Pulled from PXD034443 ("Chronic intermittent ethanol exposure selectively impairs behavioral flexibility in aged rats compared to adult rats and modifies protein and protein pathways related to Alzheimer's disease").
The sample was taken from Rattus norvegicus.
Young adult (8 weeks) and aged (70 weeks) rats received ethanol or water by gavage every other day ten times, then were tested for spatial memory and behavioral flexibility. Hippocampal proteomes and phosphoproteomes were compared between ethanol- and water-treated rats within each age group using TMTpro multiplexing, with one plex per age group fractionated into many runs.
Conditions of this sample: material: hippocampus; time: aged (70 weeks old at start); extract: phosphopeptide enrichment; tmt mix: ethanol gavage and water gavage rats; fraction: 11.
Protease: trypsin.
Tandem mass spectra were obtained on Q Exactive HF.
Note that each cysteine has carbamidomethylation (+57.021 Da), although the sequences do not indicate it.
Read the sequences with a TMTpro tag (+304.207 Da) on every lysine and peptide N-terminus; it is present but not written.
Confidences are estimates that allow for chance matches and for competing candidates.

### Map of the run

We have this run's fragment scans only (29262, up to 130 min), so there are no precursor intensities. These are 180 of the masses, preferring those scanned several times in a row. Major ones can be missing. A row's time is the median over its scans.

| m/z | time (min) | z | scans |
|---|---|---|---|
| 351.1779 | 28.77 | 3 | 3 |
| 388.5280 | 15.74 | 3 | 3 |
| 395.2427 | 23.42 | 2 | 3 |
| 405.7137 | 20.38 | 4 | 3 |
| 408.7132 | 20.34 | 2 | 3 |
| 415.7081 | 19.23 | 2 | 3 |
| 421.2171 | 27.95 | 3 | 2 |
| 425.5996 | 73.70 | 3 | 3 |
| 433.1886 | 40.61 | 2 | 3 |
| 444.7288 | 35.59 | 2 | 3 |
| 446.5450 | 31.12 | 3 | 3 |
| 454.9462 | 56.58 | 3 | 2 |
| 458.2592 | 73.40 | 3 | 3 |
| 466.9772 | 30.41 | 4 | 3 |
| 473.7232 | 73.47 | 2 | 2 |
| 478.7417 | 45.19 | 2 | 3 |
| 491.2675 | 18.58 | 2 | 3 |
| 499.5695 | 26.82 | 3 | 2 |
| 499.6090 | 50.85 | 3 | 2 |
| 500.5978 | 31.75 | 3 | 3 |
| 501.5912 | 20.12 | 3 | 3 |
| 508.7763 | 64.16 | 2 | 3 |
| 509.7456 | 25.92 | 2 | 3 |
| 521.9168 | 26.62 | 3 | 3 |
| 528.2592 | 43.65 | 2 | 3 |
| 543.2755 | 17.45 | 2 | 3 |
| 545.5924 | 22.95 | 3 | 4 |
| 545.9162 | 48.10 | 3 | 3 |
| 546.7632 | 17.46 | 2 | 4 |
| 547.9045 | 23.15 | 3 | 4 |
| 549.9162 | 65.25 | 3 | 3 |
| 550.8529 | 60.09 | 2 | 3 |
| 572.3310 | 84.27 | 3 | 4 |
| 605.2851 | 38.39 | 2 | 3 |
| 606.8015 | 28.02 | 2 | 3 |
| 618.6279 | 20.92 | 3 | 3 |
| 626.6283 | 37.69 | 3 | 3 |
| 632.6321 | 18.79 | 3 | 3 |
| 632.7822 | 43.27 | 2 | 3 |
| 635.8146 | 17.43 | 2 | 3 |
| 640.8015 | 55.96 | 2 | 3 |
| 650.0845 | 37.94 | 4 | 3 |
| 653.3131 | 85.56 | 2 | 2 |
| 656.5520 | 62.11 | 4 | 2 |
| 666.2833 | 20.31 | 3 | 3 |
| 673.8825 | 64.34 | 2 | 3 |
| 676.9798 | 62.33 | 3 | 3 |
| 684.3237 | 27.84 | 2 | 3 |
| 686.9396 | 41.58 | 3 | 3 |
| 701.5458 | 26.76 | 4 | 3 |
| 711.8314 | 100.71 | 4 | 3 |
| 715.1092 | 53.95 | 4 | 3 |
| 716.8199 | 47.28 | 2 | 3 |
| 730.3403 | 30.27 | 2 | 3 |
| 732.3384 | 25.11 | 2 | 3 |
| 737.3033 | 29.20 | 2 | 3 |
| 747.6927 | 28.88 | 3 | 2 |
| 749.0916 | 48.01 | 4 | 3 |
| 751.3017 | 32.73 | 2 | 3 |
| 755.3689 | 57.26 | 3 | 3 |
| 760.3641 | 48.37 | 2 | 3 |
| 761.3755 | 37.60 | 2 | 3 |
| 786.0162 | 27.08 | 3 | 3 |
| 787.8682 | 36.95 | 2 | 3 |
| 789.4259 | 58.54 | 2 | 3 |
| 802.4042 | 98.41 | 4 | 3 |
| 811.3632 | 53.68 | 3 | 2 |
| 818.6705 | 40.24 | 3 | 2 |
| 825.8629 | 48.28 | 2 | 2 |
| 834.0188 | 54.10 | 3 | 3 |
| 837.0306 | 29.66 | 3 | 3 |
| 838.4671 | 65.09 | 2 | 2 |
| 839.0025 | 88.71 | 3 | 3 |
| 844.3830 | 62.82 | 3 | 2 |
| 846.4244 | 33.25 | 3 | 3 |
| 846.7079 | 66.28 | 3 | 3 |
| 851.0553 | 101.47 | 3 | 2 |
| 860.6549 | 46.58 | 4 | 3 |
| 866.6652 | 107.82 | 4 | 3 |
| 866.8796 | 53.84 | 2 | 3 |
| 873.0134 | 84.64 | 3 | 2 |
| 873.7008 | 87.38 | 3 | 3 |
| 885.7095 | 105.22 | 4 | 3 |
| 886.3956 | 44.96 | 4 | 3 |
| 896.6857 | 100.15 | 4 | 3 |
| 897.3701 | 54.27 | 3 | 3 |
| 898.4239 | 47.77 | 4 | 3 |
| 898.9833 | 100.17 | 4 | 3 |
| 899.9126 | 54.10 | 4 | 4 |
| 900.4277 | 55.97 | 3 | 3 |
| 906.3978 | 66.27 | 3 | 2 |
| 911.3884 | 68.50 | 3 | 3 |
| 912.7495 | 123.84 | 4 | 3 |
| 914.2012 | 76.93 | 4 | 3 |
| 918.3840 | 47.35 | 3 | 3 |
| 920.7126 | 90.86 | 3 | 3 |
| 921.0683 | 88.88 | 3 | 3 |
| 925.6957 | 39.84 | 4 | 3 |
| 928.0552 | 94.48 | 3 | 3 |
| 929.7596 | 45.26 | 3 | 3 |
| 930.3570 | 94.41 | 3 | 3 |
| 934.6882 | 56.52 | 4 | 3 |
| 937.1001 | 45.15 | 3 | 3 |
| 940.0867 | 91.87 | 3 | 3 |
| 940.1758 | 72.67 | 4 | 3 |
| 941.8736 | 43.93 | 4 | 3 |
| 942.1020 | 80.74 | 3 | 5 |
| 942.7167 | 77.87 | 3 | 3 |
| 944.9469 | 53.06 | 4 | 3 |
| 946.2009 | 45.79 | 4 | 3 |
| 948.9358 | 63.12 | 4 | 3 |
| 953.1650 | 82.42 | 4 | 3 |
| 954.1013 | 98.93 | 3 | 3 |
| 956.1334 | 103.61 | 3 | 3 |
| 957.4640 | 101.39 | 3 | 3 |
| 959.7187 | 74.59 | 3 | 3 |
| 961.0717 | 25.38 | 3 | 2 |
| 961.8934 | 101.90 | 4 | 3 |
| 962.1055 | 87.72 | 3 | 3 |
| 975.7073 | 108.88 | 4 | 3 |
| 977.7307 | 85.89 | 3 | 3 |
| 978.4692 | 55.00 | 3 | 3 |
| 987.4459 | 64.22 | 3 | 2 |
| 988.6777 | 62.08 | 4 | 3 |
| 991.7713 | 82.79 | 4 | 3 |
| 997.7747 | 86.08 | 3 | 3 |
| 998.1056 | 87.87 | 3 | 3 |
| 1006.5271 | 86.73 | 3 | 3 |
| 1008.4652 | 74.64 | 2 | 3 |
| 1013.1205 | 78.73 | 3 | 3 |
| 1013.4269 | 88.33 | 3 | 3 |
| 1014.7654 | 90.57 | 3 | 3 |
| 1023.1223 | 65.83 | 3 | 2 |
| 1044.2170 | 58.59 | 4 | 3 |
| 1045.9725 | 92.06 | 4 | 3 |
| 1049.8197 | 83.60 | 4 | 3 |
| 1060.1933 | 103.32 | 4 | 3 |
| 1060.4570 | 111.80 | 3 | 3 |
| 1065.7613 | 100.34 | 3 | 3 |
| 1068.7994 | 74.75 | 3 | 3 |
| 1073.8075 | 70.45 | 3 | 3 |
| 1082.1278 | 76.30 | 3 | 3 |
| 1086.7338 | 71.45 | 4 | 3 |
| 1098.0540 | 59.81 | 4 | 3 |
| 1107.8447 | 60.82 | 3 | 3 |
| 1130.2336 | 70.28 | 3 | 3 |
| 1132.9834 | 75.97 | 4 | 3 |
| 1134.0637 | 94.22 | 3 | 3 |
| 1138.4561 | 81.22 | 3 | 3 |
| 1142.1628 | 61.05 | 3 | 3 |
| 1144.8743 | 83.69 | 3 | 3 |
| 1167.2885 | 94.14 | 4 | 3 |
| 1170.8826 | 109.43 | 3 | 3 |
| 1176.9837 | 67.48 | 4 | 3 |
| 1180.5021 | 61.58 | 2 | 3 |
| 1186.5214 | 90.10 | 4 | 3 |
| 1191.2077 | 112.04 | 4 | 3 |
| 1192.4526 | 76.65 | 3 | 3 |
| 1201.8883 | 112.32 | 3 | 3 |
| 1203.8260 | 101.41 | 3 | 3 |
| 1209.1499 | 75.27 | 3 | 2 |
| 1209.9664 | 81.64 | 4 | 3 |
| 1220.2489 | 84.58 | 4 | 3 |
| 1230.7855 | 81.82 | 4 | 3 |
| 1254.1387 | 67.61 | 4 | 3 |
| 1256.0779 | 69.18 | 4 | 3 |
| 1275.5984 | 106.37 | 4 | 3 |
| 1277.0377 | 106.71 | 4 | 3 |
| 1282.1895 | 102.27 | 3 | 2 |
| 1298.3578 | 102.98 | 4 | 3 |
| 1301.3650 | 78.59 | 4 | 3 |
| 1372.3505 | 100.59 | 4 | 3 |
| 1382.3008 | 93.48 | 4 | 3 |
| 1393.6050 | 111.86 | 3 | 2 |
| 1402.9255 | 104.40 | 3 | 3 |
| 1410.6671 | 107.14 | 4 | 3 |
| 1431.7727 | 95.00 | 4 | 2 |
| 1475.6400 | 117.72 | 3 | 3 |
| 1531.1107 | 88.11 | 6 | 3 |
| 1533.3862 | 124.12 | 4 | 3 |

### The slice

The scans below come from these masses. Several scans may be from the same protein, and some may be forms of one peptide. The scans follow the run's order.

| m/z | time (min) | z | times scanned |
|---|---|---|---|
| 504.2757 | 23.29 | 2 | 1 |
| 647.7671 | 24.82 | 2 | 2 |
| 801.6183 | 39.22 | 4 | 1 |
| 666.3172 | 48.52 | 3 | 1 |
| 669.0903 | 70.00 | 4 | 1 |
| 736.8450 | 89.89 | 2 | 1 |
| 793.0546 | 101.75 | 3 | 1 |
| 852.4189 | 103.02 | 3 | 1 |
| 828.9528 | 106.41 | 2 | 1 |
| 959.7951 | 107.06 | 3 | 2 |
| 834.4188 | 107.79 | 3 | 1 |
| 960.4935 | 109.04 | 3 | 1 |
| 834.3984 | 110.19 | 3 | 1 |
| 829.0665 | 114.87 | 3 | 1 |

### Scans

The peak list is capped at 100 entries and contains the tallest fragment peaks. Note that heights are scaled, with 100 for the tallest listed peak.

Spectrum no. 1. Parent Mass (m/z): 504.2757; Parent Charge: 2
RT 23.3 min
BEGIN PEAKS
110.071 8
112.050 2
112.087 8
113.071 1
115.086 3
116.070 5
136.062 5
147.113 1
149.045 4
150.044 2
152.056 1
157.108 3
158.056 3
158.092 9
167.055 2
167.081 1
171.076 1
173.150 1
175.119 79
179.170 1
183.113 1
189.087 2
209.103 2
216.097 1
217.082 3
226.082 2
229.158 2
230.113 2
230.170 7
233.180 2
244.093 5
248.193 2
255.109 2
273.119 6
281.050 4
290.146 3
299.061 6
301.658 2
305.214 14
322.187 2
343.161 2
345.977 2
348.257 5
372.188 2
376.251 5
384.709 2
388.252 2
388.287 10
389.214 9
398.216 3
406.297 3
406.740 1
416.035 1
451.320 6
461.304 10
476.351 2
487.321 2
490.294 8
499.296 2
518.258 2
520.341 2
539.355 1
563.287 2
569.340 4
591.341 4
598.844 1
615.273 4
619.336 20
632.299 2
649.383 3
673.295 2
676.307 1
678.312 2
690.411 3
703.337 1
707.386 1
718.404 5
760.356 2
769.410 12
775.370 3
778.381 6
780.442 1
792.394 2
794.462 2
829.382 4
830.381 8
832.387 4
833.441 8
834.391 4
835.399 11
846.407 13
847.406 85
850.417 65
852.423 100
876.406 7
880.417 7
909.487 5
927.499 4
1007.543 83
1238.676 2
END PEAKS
Hits: none found

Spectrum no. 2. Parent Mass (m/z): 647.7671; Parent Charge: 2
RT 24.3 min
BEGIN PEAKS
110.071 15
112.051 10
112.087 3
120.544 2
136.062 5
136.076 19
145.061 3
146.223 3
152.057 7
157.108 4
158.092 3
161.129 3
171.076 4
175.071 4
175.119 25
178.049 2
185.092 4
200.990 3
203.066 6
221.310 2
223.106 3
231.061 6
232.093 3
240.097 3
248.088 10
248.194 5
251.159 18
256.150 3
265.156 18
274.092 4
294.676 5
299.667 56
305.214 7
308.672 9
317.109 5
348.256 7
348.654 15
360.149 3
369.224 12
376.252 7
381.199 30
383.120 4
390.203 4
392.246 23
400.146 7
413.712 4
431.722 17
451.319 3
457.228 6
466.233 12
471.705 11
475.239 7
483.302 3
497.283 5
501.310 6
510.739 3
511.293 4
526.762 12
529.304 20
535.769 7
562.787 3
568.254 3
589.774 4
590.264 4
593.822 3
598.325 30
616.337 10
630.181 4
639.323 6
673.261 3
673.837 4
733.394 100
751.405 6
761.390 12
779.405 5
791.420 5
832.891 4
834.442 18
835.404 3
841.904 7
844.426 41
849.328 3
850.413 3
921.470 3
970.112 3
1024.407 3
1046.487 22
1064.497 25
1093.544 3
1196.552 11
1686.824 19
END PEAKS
Hits:
1) SHSYT(ph)SDN, 65%
2) SHSYTS(ph)DN, 30%
The site of the modification is ambiguous.
From: NACHT and WD repeat domain containing 2 (Nwd2, A0A0G2JZT1)
Assigned peaks under the best match: 248.088 [y2 +DN], 392.246 [b1 +S], 529.304 [b2 +H], 616.337 [b3 +S], 779.405 [b4 +Y], 390.203 [b4^2], 231.061 [y2-NH3], 317.109 [y3-H2O], 511.293 [b2-H2O], 598.325 [b3-H2O], 761.390 [b4-H2O], 381.199 [b4-H2O^2], 431.722 [b5-H3PO4^2], 471.705 [b5-H2O^2], 475.239 [b6-H3PO4^2], 1064.497 [b7-H3PO4], 501.310 [a2], 751.405 [a4], 110.071 [immonium H], 136.076 [immonium Y], 305.214 [intact tag]

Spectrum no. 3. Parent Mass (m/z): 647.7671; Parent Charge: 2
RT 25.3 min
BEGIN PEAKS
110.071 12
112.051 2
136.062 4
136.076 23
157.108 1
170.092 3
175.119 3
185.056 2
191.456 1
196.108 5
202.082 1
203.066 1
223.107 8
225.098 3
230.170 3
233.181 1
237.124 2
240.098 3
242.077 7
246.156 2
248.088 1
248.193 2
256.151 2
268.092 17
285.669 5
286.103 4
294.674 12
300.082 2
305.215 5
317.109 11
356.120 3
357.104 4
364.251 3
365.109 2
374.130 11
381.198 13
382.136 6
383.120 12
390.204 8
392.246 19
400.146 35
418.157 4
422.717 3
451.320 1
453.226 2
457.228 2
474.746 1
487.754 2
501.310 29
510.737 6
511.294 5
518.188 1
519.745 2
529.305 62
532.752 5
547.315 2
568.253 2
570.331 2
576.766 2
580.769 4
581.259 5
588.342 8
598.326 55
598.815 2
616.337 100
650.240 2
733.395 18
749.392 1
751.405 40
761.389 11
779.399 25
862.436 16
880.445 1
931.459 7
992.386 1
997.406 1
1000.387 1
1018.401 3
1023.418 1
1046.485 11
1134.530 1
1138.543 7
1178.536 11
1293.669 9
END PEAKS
Hits:
1) SHSYTS(ph)DN, 95%
From: NACHT and WD repeat domain containing 2 (Nwd2, A0A0G2JZT1)
Assigned peaks: 248.088 [y2 +DN], 392.246 [b1 +S], 529.305 [b2 +H], 616.337 [b3 +S], 779.399 [b4 +Y], 390.204 [b4^2], 880.445 [b5 +T], 317.109 [y3-H3PO4], 418.157 [y4-H3PO4], 511.294 [b2-H2O], 598.326 [b3-H2O], 761.389 [b4-H2O], 381.198 [b4-H2O^2], 862.436 [b5-H2O], 532.752 [b7-H3PO4^2], 364.251 [a1], 501.310 [a2], 588.342 [a3], 751.405 [a4], 225.098 [internal-HS], 110.071 [immonium H], 136.076 [immonium Y], 305.215 [intact tag]

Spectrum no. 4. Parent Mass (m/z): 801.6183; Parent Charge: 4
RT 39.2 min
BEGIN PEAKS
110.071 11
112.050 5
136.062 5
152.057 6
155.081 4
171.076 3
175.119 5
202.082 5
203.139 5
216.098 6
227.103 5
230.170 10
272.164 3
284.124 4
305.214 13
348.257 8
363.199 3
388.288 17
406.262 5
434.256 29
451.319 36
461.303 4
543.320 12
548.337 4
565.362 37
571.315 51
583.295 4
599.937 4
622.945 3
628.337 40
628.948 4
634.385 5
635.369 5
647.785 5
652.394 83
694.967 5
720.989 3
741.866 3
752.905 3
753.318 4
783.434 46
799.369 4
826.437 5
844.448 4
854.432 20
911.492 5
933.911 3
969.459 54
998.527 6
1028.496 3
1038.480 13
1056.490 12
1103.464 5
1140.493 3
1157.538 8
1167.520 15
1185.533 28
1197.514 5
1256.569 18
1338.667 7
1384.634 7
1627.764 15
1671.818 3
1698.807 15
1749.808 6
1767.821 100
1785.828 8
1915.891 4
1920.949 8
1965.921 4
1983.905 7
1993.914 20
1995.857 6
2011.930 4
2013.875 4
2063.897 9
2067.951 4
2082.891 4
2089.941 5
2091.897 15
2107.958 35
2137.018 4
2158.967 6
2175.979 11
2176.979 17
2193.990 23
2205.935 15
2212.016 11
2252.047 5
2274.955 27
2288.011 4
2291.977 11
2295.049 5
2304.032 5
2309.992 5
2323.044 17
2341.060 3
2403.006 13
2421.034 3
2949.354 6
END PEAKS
Hits:
1) EHGPEDSEAQSRAS(ph)PENSQMSNK, 95%
From: Large subunit GTPase 1 homolog (Lsg1, Q5BJT6)
Assigned peaks: 451.319 [y1 +K], 565.362 [y2 +N], 652.394 [y3 +S], 783.434 [y4 +M], 911.492 [y5 +Q], 998.527 [y6 +S], 1338.667 [y9 +PEN], 434.256 [b1 +E], 571.315 [b2 +H], 628.337 [b3 +G], 363.199 [b4^2 +P], 854.432 [b5 +E], 969.459 [b6 +D], 1056.490 [b7 +S], 1185.533 [b8 +E], 1256.569 [b9 +A], 1384.634 [b10 +Q], 1627.764 [b12 +SR], 1698.807 [b13 +A], 2091.897 [b16 +S(ph)PE], 2205.935 [b17 +N], 1103.464 [b17^2], 2421.034 [b19 +SQ], 548.337 [y2-NH3], 634.385 [y3-H2O], 635.369 [y3-NH3], 1920.949 [y15-H3PO4], 2137.018 [y17-H3PO4], 2252.047 [y18-H3PO4], 1038.480 [b7-H2O], 1167.520 [b8-H2O], 1767.821 [b14-H3PO4], 1993.914 [b16-H3PO4], 2107.958 [b17-H3PO4], 2274.955 [b18-H2O], 2323.044 [b19-H3PO4], 2403.006 [b19-H2O], 406.262 [a1], 543.320 [a2], 826.437 [a5], 1028.496 [a7], 1157.538 [a8], 2063.897 [a16], 155.081 [internal-GP], 202.082 [internal-NS], 216.098 [internal-QS], 227.103 [internal-PE], 284.124 [internal-GPE], 110.071 [immonium H], 305.214 [intact tag]

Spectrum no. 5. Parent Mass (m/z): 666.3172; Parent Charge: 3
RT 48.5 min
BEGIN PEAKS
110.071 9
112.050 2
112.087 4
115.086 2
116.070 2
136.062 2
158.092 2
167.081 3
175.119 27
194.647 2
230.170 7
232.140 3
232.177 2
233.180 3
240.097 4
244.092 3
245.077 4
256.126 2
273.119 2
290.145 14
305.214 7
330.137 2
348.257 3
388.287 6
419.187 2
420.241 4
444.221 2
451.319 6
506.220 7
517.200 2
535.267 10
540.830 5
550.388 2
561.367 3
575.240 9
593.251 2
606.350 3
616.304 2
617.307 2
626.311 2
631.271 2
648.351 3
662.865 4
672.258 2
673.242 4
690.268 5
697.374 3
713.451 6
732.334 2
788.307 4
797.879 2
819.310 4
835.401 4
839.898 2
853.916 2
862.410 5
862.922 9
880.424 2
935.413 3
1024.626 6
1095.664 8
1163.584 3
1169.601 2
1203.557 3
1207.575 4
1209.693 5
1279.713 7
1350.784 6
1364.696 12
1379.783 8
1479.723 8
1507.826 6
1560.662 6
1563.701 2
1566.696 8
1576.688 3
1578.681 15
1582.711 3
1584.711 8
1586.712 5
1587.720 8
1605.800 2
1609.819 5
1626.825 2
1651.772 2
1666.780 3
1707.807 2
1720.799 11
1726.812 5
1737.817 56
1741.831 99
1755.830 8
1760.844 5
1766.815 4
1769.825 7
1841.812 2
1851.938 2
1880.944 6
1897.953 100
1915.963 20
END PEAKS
Hits:
1) DDLKEDS(ph)SEDR, 99%
From: Brevican core protein (Bcan, A6J642)
Assigned peaks: 175.119 [y1 +R], 290.145 [y2 +D], 419.187 [y3 +E], 506.220 [y4 +S], 420.241 [b1 +D], 535.267 [b2 +D], 648.351 [b3 +L], 540.830 [b4^2 +K], 1209.693 [b5 +E], 662.865 [b6^2 +D], 1707.807 [b9 +S(ph)SE], 158.092 [y1-NH3], 273.119 [y2-NH3], 575.240 [y5-H3PO4], 690.268 [y6-H3PO4], 819.310 [y7-H3PO4], 626.311 [y8-H3PO4^2], 1364.696 [y9-H3PO4], 1479.723 [y10-H3PO4], 1560.662 [y10-NH3], 697.374 [b7-H3PO4^2], 1609.819 [b9-H3PO4], 862.922 [b10-H3PO4^2], 112.087 [immonium R-NH3], 305.214 [intact tag]

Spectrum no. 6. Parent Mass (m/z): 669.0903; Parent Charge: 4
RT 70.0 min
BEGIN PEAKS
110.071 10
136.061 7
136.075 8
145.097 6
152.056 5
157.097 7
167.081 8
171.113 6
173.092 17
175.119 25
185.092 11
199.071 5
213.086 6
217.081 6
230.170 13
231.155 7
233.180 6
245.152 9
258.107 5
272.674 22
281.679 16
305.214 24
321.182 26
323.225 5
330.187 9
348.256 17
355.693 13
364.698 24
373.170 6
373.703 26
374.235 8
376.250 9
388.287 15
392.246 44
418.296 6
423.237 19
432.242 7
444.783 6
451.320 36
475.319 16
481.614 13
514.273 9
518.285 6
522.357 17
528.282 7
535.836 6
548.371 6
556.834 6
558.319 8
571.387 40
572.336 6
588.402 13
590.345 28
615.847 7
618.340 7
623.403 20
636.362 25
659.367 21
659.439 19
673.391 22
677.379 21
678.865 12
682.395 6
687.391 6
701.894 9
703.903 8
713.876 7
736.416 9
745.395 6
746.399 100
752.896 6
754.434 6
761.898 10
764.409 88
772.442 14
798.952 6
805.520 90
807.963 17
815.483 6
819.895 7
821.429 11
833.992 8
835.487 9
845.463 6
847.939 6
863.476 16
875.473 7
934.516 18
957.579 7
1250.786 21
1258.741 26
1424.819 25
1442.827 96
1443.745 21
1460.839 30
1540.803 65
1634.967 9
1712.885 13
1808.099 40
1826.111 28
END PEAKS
Hits:
1) SPTSSVATPSSTIS(ph)T(ph)PTKR, 95%
From: Connector enhancer of kinase suppressor of ras 2 (Cnksr2, Q9Z1T4)
Assigned peaks: 175.119 [y1 +R], 805.520 [y4 +PTK], 819.895 [y11^2], 392.246 [b1 +S], 590.345 [b3 +PT], 677.379 [b4 +S], 764.409 [b5 +S], 863.476 [b6 +V], 934.516 [b7 +A], 444.783 [y5-H3PO4^2], 528.282 [y6-H3PO4^2], 678.865 [y9-H3PO4^2], 1443.745 [y10-H3PO4], 1540.803 [y11-H3PO4], 821.429 [y12-H3PO4^2], 1712.885 [y13-H3PO4], 572.336 [b3-H2O], 659.367 [b4-H2O], 746.399 [b5-H2O], 845.463 [b6-H2O], 736.416 [a5], 835.487 [a6], 373.170 [internal-PTSS], 305.214 [intact tag]

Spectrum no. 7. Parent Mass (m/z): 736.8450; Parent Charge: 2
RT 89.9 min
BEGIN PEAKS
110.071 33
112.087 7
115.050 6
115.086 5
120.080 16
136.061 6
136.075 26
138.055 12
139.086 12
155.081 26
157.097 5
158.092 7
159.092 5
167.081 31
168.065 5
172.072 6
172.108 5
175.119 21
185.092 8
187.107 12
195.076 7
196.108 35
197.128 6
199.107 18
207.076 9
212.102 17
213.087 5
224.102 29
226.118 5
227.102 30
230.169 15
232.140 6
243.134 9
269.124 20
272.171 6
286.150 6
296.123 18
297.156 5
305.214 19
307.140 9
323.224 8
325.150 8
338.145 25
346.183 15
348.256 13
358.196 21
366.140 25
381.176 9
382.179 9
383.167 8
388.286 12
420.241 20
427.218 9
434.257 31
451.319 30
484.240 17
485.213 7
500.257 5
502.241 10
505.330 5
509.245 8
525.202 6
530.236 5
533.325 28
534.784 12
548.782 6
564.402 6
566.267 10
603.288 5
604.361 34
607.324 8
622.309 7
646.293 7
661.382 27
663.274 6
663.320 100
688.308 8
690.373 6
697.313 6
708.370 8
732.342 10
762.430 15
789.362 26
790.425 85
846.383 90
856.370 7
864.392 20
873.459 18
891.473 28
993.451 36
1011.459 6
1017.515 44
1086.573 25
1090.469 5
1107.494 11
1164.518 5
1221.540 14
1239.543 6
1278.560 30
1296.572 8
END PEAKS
Hits:
1) EVAGETGS(ph)PEL, 99%
From: Brevican core protein (Bcan, A6J642)
Assigned peaks: 358.196 [y3 +PEL], 434.257 [b1 +E], 533.325 [b2 +V], 604.361 [b3 +A], 661.382 [b4 +G], 790.425 [b5 +E], 891.473 [b6 +T], 243.134 [y2-H2O], 427.218 [y4-H3PO4], 484.240 [y5-H3PO4], 873.459 [b6-H2O], 1017.515 [b8-H3PO4], 505.330 [a2], 762.430 [a5], 305.214 [intact tag]

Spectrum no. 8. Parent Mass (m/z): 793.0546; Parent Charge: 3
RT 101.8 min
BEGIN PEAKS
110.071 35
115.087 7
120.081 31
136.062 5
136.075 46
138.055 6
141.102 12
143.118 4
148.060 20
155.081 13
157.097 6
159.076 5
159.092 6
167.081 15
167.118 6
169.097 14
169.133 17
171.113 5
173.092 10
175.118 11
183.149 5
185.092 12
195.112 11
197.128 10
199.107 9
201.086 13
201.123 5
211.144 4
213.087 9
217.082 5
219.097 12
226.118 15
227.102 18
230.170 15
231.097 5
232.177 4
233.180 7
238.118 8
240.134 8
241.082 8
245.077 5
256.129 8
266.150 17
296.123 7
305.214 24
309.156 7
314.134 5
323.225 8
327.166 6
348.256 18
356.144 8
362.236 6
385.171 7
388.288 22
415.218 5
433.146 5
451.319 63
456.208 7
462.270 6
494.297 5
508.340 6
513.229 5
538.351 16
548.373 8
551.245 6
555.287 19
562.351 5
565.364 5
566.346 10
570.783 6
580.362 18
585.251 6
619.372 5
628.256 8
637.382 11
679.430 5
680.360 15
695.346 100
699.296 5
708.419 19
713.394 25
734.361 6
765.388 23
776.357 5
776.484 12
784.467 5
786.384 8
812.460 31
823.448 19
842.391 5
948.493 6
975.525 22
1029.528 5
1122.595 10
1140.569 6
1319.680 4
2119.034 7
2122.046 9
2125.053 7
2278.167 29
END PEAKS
Hits:
1) GFGFVYFQS(ph)HDAADK, 99%
From: Heterogeneous nuclear ribonucleoprotein A0 (Hnrnpa0, A0ABK0LU98)
Assigned peaks: 451.319 [y1 +K], 566.346 [y2 +D], 637.382 [y3 +A], 708.419 [y4 +A], 823.448 [y5 +D], 362.236 [b1 +G], 713.394 [b4 +FGF], 812.460 [b5 +V], 975.525 [b6 +Y], 1122.595 [b7 +F], 619.372 [y3-H2O], 1029.528 [y7-H3PO4], 734.361 [y10-H3PO4^2], 1319.680 [b9-H3PO4], 786.384 [b11-H3PO4^2], 784.467 [a5], 110.071 [immonium H], 120.081 [immonium F], 136.075 [immonium Y], 305.214 [intact tag]

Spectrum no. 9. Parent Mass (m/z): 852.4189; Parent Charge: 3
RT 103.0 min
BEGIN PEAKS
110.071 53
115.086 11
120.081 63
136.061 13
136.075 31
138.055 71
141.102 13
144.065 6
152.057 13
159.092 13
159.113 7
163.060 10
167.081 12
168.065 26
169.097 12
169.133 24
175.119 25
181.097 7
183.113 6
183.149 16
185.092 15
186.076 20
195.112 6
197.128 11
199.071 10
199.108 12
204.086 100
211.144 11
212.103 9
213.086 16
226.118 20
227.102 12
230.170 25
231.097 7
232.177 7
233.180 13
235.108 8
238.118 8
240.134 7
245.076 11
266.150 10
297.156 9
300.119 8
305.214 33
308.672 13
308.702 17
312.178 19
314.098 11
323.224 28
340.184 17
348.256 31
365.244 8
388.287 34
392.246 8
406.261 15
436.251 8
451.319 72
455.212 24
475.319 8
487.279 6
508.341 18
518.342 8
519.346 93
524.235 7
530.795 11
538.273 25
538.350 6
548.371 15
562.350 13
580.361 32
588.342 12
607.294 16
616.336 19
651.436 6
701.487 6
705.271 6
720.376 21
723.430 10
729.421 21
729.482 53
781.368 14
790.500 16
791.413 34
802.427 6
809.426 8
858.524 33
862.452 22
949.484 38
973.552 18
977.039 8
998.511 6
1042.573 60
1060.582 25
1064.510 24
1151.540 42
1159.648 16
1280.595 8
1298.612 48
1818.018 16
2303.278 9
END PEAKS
Hits:
1) TLPLEDSVFSDSAAIS(ph)PEHR, 99%
From: Connector enhancer of kinase suppressor of ras 2 (Cnksr2, Q9Z1T4)
Assigned peaks: 175.119 [y1 +R], 312.178 [y2 +H], 538.273 [y4 +PE], 705.271 [y5 +S(ph)], 524.235 [y9^2], 406.261 [b1 +T], 519.346 [b2 +L], 729.482 [b4 +PL], 858.524 [b5 +E], 973.552 [b6 +D], 1060.582 [b7 +S], 1159.648 [b8 +V], 607.294 [y5-H3PO4], 720.376 [y6-H3PO4], 791.413 [y7-H3PO4], 862.452 [y8-H3PO4], 949.484 [y9-H3PO4], 1064.510 [y10-H3PO4], 1151.540 [y11-H3PO4], 1298.612 [y12-H3PO4], 1042.573 [b7-H2O], 701.487 [a4], 340.184 [internal-PLE], 455.212 [internal-PLED], 110.071 [immonium H], 120.081 [immonium F], 305.214 [intact tag]

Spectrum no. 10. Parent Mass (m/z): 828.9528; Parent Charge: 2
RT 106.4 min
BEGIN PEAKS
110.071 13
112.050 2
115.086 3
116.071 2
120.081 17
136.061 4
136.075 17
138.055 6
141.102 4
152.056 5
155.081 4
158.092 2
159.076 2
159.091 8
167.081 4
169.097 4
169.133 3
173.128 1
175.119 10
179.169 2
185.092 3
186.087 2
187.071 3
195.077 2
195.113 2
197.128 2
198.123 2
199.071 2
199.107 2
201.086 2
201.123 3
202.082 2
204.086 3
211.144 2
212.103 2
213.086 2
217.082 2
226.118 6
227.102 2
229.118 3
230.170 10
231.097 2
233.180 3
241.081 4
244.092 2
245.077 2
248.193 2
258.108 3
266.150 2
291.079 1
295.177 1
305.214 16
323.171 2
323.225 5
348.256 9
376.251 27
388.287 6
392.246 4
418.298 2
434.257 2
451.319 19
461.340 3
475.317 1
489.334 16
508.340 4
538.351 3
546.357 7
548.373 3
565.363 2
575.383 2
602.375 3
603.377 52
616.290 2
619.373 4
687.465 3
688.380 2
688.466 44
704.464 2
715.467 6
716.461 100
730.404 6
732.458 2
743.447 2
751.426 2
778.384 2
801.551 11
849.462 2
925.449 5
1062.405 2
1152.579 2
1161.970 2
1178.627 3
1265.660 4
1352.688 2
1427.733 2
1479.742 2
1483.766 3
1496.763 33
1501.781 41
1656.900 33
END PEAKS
Hits: no confident match

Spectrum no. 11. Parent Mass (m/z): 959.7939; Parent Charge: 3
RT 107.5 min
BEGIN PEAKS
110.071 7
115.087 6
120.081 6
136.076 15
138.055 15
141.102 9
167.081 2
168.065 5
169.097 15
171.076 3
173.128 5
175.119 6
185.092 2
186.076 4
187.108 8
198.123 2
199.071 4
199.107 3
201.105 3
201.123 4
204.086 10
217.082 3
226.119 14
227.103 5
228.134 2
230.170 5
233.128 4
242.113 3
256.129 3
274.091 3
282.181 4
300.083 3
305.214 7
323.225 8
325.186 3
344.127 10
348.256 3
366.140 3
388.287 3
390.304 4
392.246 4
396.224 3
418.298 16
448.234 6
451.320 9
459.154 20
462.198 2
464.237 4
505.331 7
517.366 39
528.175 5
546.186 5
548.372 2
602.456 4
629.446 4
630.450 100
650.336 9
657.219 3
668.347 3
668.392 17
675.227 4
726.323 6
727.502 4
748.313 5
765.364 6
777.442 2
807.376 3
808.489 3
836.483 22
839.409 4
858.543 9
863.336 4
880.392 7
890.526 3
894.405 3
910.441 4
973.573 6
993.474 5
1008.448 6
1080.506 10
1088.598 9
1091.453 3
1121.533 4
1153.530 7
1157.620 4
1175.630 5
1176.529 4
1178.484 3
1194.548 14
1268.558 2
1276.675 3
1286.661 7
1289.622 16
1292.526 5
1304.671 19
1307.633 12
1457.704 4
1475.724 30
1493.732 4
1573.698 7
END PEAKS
Hits:
1) LVLPMDDSEPALNSLDDTRHS(ph)PA, 95%
From: Sodium/hydrogen exchanger 6 (Slc9a6, D3ZJ86)
Assigned peaks: 187.108 [y2 +PA], 748.313 [y6], 863.336 [y7 +D], 1091.453 [y9 +LD], 1178.484 [y10 +S], 1292.526 [y11 +N], 1573.698 [y14 +PAL], 418.298 [b1 +L], 517.366 [b2 +V], 630.450 [b3 +L], 727.502 [b4 +P], 858.543 [b5 +M], 973.573 [b6 +D], 1088.598 [b7 +D], 1175.630 [b8 +S], 1304.671 [b9 +E], 169.097 [y2-H2O], 256.129 [y3-H3PO4], 650.336 [y6-H3PO4], 765.364 [y7-H3PO4], 880.392 [y8-H3PO4], 993.474 [y9-H3PO4], 1080.506 [y10-H3PO4], 1194.548 [y11-H3PO4], 1307.633 [y12-H3PO4], 1475.724 [y14-H3PO4], 1157.620 [b8-H2O], 1286.661 [b9-H2O], 390.304 [a1], 602.456 [a3], 1276.675 [a9], 173.128 [internal-SL-CO], 199.071 [internal-SE-H2O], 199.107 [internal-EP-CO], 201.123 [internal-SL], 217.082 [internal-SE], 227.103 [internal-EP], 228.134 [internal-LN], 282.181 [internal-PAL], 344.127 [internal-PMD], 396.224 [internal-PALN], 459.154 [internal-PMDD], 546.186 [internal-PMDDS], 675.227 [internal-PMDDSE], 110.071 [immonium H], 305.214 [intact tag]

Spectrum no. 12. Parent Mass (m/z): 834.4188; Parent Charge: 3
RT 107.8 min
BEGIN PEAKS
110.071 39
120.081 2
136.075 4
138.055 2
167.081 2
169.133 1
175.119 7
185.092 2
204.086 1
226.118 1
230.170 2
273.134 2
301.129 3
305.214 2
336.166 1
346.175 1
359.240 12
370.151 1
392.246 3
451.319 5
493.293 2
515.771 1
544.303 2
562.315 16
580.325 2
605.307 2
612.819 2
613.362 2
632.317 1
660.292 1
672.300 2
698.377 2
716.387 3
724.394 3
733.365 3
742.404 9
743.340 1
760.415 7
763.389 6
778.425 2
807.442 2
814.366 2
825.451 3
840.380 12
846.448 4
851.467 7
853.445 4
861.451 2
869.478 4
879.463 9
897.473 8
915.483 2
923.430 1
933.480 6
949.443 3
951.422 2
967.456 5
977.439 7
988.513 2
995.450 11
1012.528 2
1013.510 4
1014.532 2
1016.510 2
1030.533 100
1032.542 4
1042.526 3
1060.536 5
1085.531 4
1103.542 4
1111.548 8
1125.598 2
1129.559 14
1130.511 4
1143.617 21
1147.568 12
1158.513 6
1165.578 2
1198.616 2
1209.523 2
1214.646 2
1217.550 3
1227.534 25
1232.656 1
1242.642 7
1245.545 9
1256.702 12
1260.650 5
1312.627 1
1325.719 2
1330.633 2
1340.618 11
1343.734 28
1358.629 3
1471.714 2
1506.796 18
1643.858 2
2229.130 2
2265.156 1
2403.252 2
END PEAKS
Hits:
1) STS(ph)PTHYSLLPSLQMDALR, 98%
From: Connector enhancer of kinase suppressor of ras 2 (Cnksr2, Q9Z1T4)
Assigned peaks: 175.119 [y1 +R], 359.240 [y3 +AL], 605.307 [y5 +MD], 733.365 [y6 +Q], 846.448 [y7 +L], 933.480 [y8 +S], 1030.533 [y9 +P], 515.771 [y9^2], 1143.617 [y10 +L], 1256.702 [y11 +L], 1343.734 [y12 +S], 1506.796 [y13 +Y], 1643.858 [y14 +H], 392.246 [b1 +S], 493.293 [b2 +T], 660.292 [b3 +S(ph)], 995.450 [b6 +PTH], 1158.513 [b7 +Y], 1245.545 [b8 +S], 1358.629 [b9 +L], 1471.714 [b10 +L], 1012.528 [y9-H2O], 1013.510 [y9-NH3], 1125.598 [y10-H2O], 1325.719 [y12-H2O], 562.315 [b3-H3PO4], 760.415 [b5-H3PO4], 840.380 [b5-H2O], 897.473 [b6-H3PO4], 977.439 [b6-H2O], 1060.536 [b7-H3PO4], 1147.568 [b8-H3PO4], 1227.534 [b8-H2O], 1260.650 [b9-H3PO4], 1340.618 [b9-H2O], 967.456 [a6], 1217.550 [a8], 1330.633 [a9], 167.081 [internal-PS-H2O], 185.092 [internal-PS], 273.134 [internal-HY-CO], 301.129 [internal-HY], 336.166 [internal-PTH], 672.300 [internal-PSLQMD], 110.071 [immonium H], 136.075 [immonium Y], 305.214 [intact tag]

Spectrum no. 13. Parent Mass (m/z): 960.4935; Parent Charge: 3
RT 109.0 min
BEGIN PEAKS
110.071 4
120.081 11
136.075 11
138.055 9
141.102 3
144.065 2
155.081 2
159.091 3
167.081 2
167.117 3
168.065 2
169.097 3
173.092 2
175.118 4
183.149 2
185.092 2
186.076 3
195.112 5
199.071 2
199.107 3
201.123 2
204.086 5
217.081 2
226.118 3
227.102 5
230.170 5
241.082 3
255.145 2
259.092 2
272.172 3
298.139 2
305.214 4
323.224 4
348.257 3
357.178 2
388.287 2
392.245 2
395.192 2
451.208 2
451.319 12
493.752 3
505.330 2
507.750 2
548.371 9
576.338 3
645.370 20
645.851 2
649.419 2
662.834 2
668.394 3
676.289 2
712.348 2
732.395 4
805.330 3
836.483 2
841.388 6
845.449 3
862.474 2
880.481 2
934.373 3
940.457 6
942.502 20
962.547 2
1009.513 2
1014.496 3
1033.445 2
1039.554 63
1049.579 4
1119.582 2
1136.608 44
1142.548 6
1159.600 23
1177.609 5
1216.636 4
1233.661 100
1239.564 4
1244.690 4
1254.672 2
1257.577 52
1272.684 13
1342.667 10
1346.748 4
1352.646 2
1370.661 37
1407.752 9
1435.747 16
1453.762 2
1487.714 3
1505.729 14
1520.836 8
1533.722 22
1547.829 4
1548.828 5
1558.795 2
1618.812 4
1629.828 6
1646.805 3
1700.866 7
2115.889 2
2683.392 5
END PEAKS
Hits:
1) RDSS(ph)ALQDLYIPPPPAEPYIPR, 55%
2) RDS(ph)SALQDLYIPPPPAEPYIPR, 45%
The site of the modification is ambiguous.
From: Connector enhancer of kinase suppressor of ras 2 (Cnksr2, Q9Z1T4)
Assigned peaks under the best match: 175.118 [y1 +R], 272.172 [y2 +P], 645.370 [y5 +PYI], 845.449 [y7 +AE], 942.502 [y8 +P], 1039.554 [y9 +P], 1136.608 [y10 +P], 1233.661 [y11 +P], 1346.748 [y12 +I], 576.338 [b2 +RD], 451.208 [b5^2 +SS(ph)A], 1014.496 [b6 +L], 507.750 [b6^2], 1142.548 [b7 +Q], 1257.577 [b8 +D], 1370.661 [b9 +L], 1533.722 [b10 +Y], 1646.805 [b11 +I], 255.145 [y2-NH3], 1119.582 [y10-NH3], 1216.636 [y11-NH3], 732.395 [b4-H3PO4], 1159.600 [b8-H3PO4], 1239.564 [b8-H2O], 1272.684 [b9-H3PO4], 1352.646 [b9-H2O], 1435.747 [b10-H3PO4], 1548.828 [b11-H3PO4], 1342.667 [a9], 1505.729 [a10], 1618.812 [a11], 141.102 [internal-PA-CO], 167.117 [internal-PP-CO], 169.097 [internal-PA], 195.112 [internal-PP], 199.107 [internal-EP-CO], 227.102 [internal-EP], 298.139 [internal-PAE], 357.178 [internal-LQD], 395.192 [internal-PPAE], 136.075 [immonium Y], 305.214 [intact tag]

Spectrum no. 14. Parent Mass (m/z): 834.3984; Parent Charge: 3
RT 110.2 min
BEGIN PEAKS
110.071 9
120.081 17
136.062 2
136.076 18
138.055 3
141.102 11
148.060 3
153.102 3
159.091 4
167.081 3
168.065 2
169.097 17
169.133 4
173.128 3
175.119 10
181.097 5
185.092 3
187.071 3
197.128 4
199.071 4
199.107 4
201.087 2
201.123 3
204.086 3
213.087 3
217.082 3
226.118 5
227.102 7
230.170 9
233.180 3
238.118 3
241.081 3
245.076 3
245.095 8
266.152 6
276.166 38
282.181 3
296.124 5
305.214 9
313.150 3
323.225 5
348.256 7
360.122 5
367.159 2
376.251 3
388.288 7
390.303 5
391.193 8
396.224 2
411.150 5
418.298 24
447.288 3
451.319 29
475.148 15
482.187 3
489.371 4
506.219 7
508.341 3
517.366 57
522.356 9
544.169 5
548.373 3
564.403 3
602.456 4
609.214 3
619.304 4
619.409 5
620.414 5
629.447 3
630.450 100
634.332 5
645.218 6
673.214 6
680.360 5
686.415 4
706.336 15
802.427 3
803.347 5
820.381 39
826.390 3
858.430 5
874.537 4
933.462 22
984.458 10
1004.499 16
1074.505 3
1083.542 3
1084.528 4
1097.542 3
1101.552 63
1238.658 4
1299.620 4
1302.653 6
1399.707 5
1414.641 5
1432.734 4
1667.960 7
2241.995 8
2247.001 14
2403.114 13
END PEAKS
Relative to scan 11, this peptide measures about 376.19 Da lighter. Recurring here: that scan's b1, b2 and b3.
Hits:
1) LVLPM(ox)DDS(ph)EPALNSLDDTR, 99%
From: Sodium/hydrogen exchanger 6 (Slc9a6, D3ZJ86)
Assigned peaks: 175.119 [y1 +R], 276.166 [y2 +T], 391.193 [y3 +D], 506.219 [y4 +D], 619.304 [y5 +L], 706.336 [y6 +S], 820.381 [y7 +N], 933.462 [y8 +L], 1004.499 [y9 +A], 1101.552 [y10 +P], 418.298 [b1 +L], 517.366 [b2 +V], 630.450 [b3 +L], 874.537 [b5 +PM(ox)], 803.347 [y7-NH3], 1083.542 [y10-H2O], 1084.528 [y10-NH3], 1299.620 [y12-H3PO4], 1414.641 [y13-H3PO4], 1302.653 [b9-H3PO4], 1399.707 [b10-H3PO4], 390.303 [a1], 489.371 [a2], 602.456 [a3], 141.102 [internal-PA-CO], 169.097 [internal-PA], 173.128 [internal-SL-CO], 199.071 [internal-DT-H2O], 199.107 [internal-EP-CO], 201.123 [internal-SL], 217.082 [internal-DT], 227.102 [internal-EP], 245.095 [internal-PM(ox)], 282.181 [internal-PAL], 360.122 [internal-PM(ox)D], 396.224 [internal-PALN], 475.148 [internal-PM(ox)DD], 305.214 [intact tag]

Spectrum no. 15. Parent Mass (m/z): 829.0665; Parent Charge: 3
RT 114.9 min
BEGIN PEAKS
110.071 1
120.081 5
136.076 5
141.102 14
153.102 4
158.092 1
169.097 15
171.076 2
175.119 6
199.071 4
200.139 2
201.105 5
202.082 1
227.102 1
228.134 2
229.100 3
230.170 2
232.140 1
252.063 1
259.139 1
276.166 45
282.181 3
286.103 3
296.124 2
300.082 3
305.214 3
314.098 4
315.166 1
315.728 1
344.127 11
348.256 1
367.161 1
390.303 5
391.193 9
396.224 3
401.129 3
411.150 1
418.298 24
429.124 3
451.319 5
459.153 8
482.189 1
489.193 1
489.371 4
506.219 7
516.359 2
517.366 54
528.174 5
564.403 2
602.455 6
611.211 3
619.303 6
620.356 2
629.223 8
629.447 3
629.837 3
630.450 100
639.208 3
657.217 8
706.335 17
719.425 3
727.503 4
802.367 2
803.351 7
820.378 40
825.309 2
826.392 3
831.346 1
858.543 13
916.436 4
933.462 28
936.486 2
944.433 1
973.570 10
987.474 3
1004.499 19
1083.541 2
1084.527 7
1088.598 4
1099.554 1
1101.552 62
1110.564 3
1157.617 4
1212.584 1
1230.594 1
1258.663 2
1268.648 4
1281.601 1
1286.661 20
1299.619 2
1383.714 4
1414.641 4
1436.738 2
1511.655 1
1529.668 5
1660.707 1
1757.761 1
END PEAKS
Relative to scan 14, this peptide measures about 16.00 Da lighter. Recurring here: that scan's y3, y4, y5, y6, y7, y8, y9 and y10. Moved by the same mass: scan 14's b5 to 858.543.
Hits:
1) LVLPMDDS(ph)EPALNSLDDTR, 99%
From: Sodium/hydrogen exchanger 6 (Slc9a6, D3ZJ86)
Assigned peaks: 175.119 [y1 +R], 276.166 [y2 +T], 391.193 [y3 +D], 506.219 [y4 +D], 619.303 [y5 +L], 706.335 [y6 +S], 820.378 [y7 +N], 933.462 [y8 +L], 1004.499 [y9 +A], 1101.552 [y10 +P], 1230.594 [y11 +E], 418.298 [b1 +L], 517.366 [b2 +V], 630.450 [b3 +L], 727.503 [b4 +P], 858.543 [b5 +M], 973.570 [b6 +D], 1088.598 [b7 +D], 158.092 [y1-NH3], 259.139 [y2-NH3], 489.193 [y4-NH3], 802.367 [y7-H2O], 803.351 [y7-NH3], 916.436 [y8-NH3], 987.474 [y9-NH3], 1083.541 [y10-H2O], 1084.527 [y10-NH3], 1212.584 [y11-H2O], 1299.619 [y12-H3PO4], 1414.641 [y13-H3PO4], 1529.668 [y14-H3PO4], 1660.707 [y15-H3PO4], 1757.761 [y16-H3PO4], 1157.617 [b8-H3PO4], 1286.661 [b9-H3PO4], 1383.714 [b10-H3PO4], 390.303 [a1], 489.371 [a2], 602.455 [a3], 141.102 [internal-PA-CO], 169.097 [internal-PA], 200.139 [internal-LN-CO], 201.105 [internal-PM-CO], 202.082 [internal-NS], 227.102 [internal-EP], 228.134 [internal-LN], 229.100 [internal-PM], 282.181 [internal-PAL], 315.166 [internal-LNS], 344.127 [internal-PMD], 396.224 [internal-PALN], 459.153 [internal-PMDD], 305.214 [intact tag]

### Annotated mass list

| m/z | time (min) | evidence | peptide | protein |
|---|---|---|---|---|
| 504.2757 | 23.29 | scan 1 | unlabelled | - |
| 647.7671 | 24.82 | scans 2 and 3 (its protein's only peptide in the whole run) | SHSYTS(ph)DN | Nwd2 (rests on one peptide) |
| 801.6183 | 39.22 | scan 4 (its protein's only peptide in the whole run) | EHGPEDSEAQSRAS(ph)PENSQMSNK | Lsg1 (rests on one peptide) |
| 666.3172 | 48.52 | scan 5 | DDLKEDS(ph)SEDR | Bcan |
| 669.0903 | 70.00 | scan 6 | SPTSSVATPSSTIS(ph)T(ph)PTKR | Cnksr2 |
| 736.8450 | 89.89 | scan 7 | EVAGETGS(ph)PEL | Bcan |
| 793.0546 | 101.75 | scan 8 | GFGFVYFQS(ph)HDAADK | Hnrnpa0 |
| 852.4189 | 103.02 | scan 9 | TLPLEDSVFSDSAAIS(ph)PEHR | Cnksr2 |
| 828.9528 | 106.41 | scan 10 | unlabelled | - |
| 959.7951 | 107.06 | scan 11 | LVLPMDDSEPALNSLDDTRHS(ph)PA | Slc9a6 |
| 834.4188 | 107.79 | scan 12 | STS(ph)PTHYSLLPSLQMDALR | Cnksr2 |
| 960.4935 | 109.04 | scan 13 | RDSS(ph)ALQDLYIPPPPAEPYIPR (site uncertain) | Cnksr2 |
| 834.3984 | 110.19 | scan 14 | LVLPM(ox)DDS(ph)EPALNSLDDTR | Slc9a6 |
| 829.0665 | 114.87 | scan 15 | LVLPMDDS(ph)EPALNSLDDTR | Slc9a6 |

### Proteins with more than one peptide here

- Scans 5 and 7: 2 peptides of Brevican core protein (Bcan, A6J642). These scans cover residues 23-33 and 539-549 of its 883 residues.
- Scans 6, 9, 12 and 13: 4 peptides of Connector enhancer of kinase suppressor of ras 2 (Cnksr2, Q9Z1T4). These scans cover residues 325-364, 503-521 and 786-805 of its 1032 residues.
- Scans 11, 14 and 15: 2 peptides of Sodium/hydrogen exchanger 6 (Slc9a6, D3ZJ86). These scans cover residues 699-721 of its 721 residues.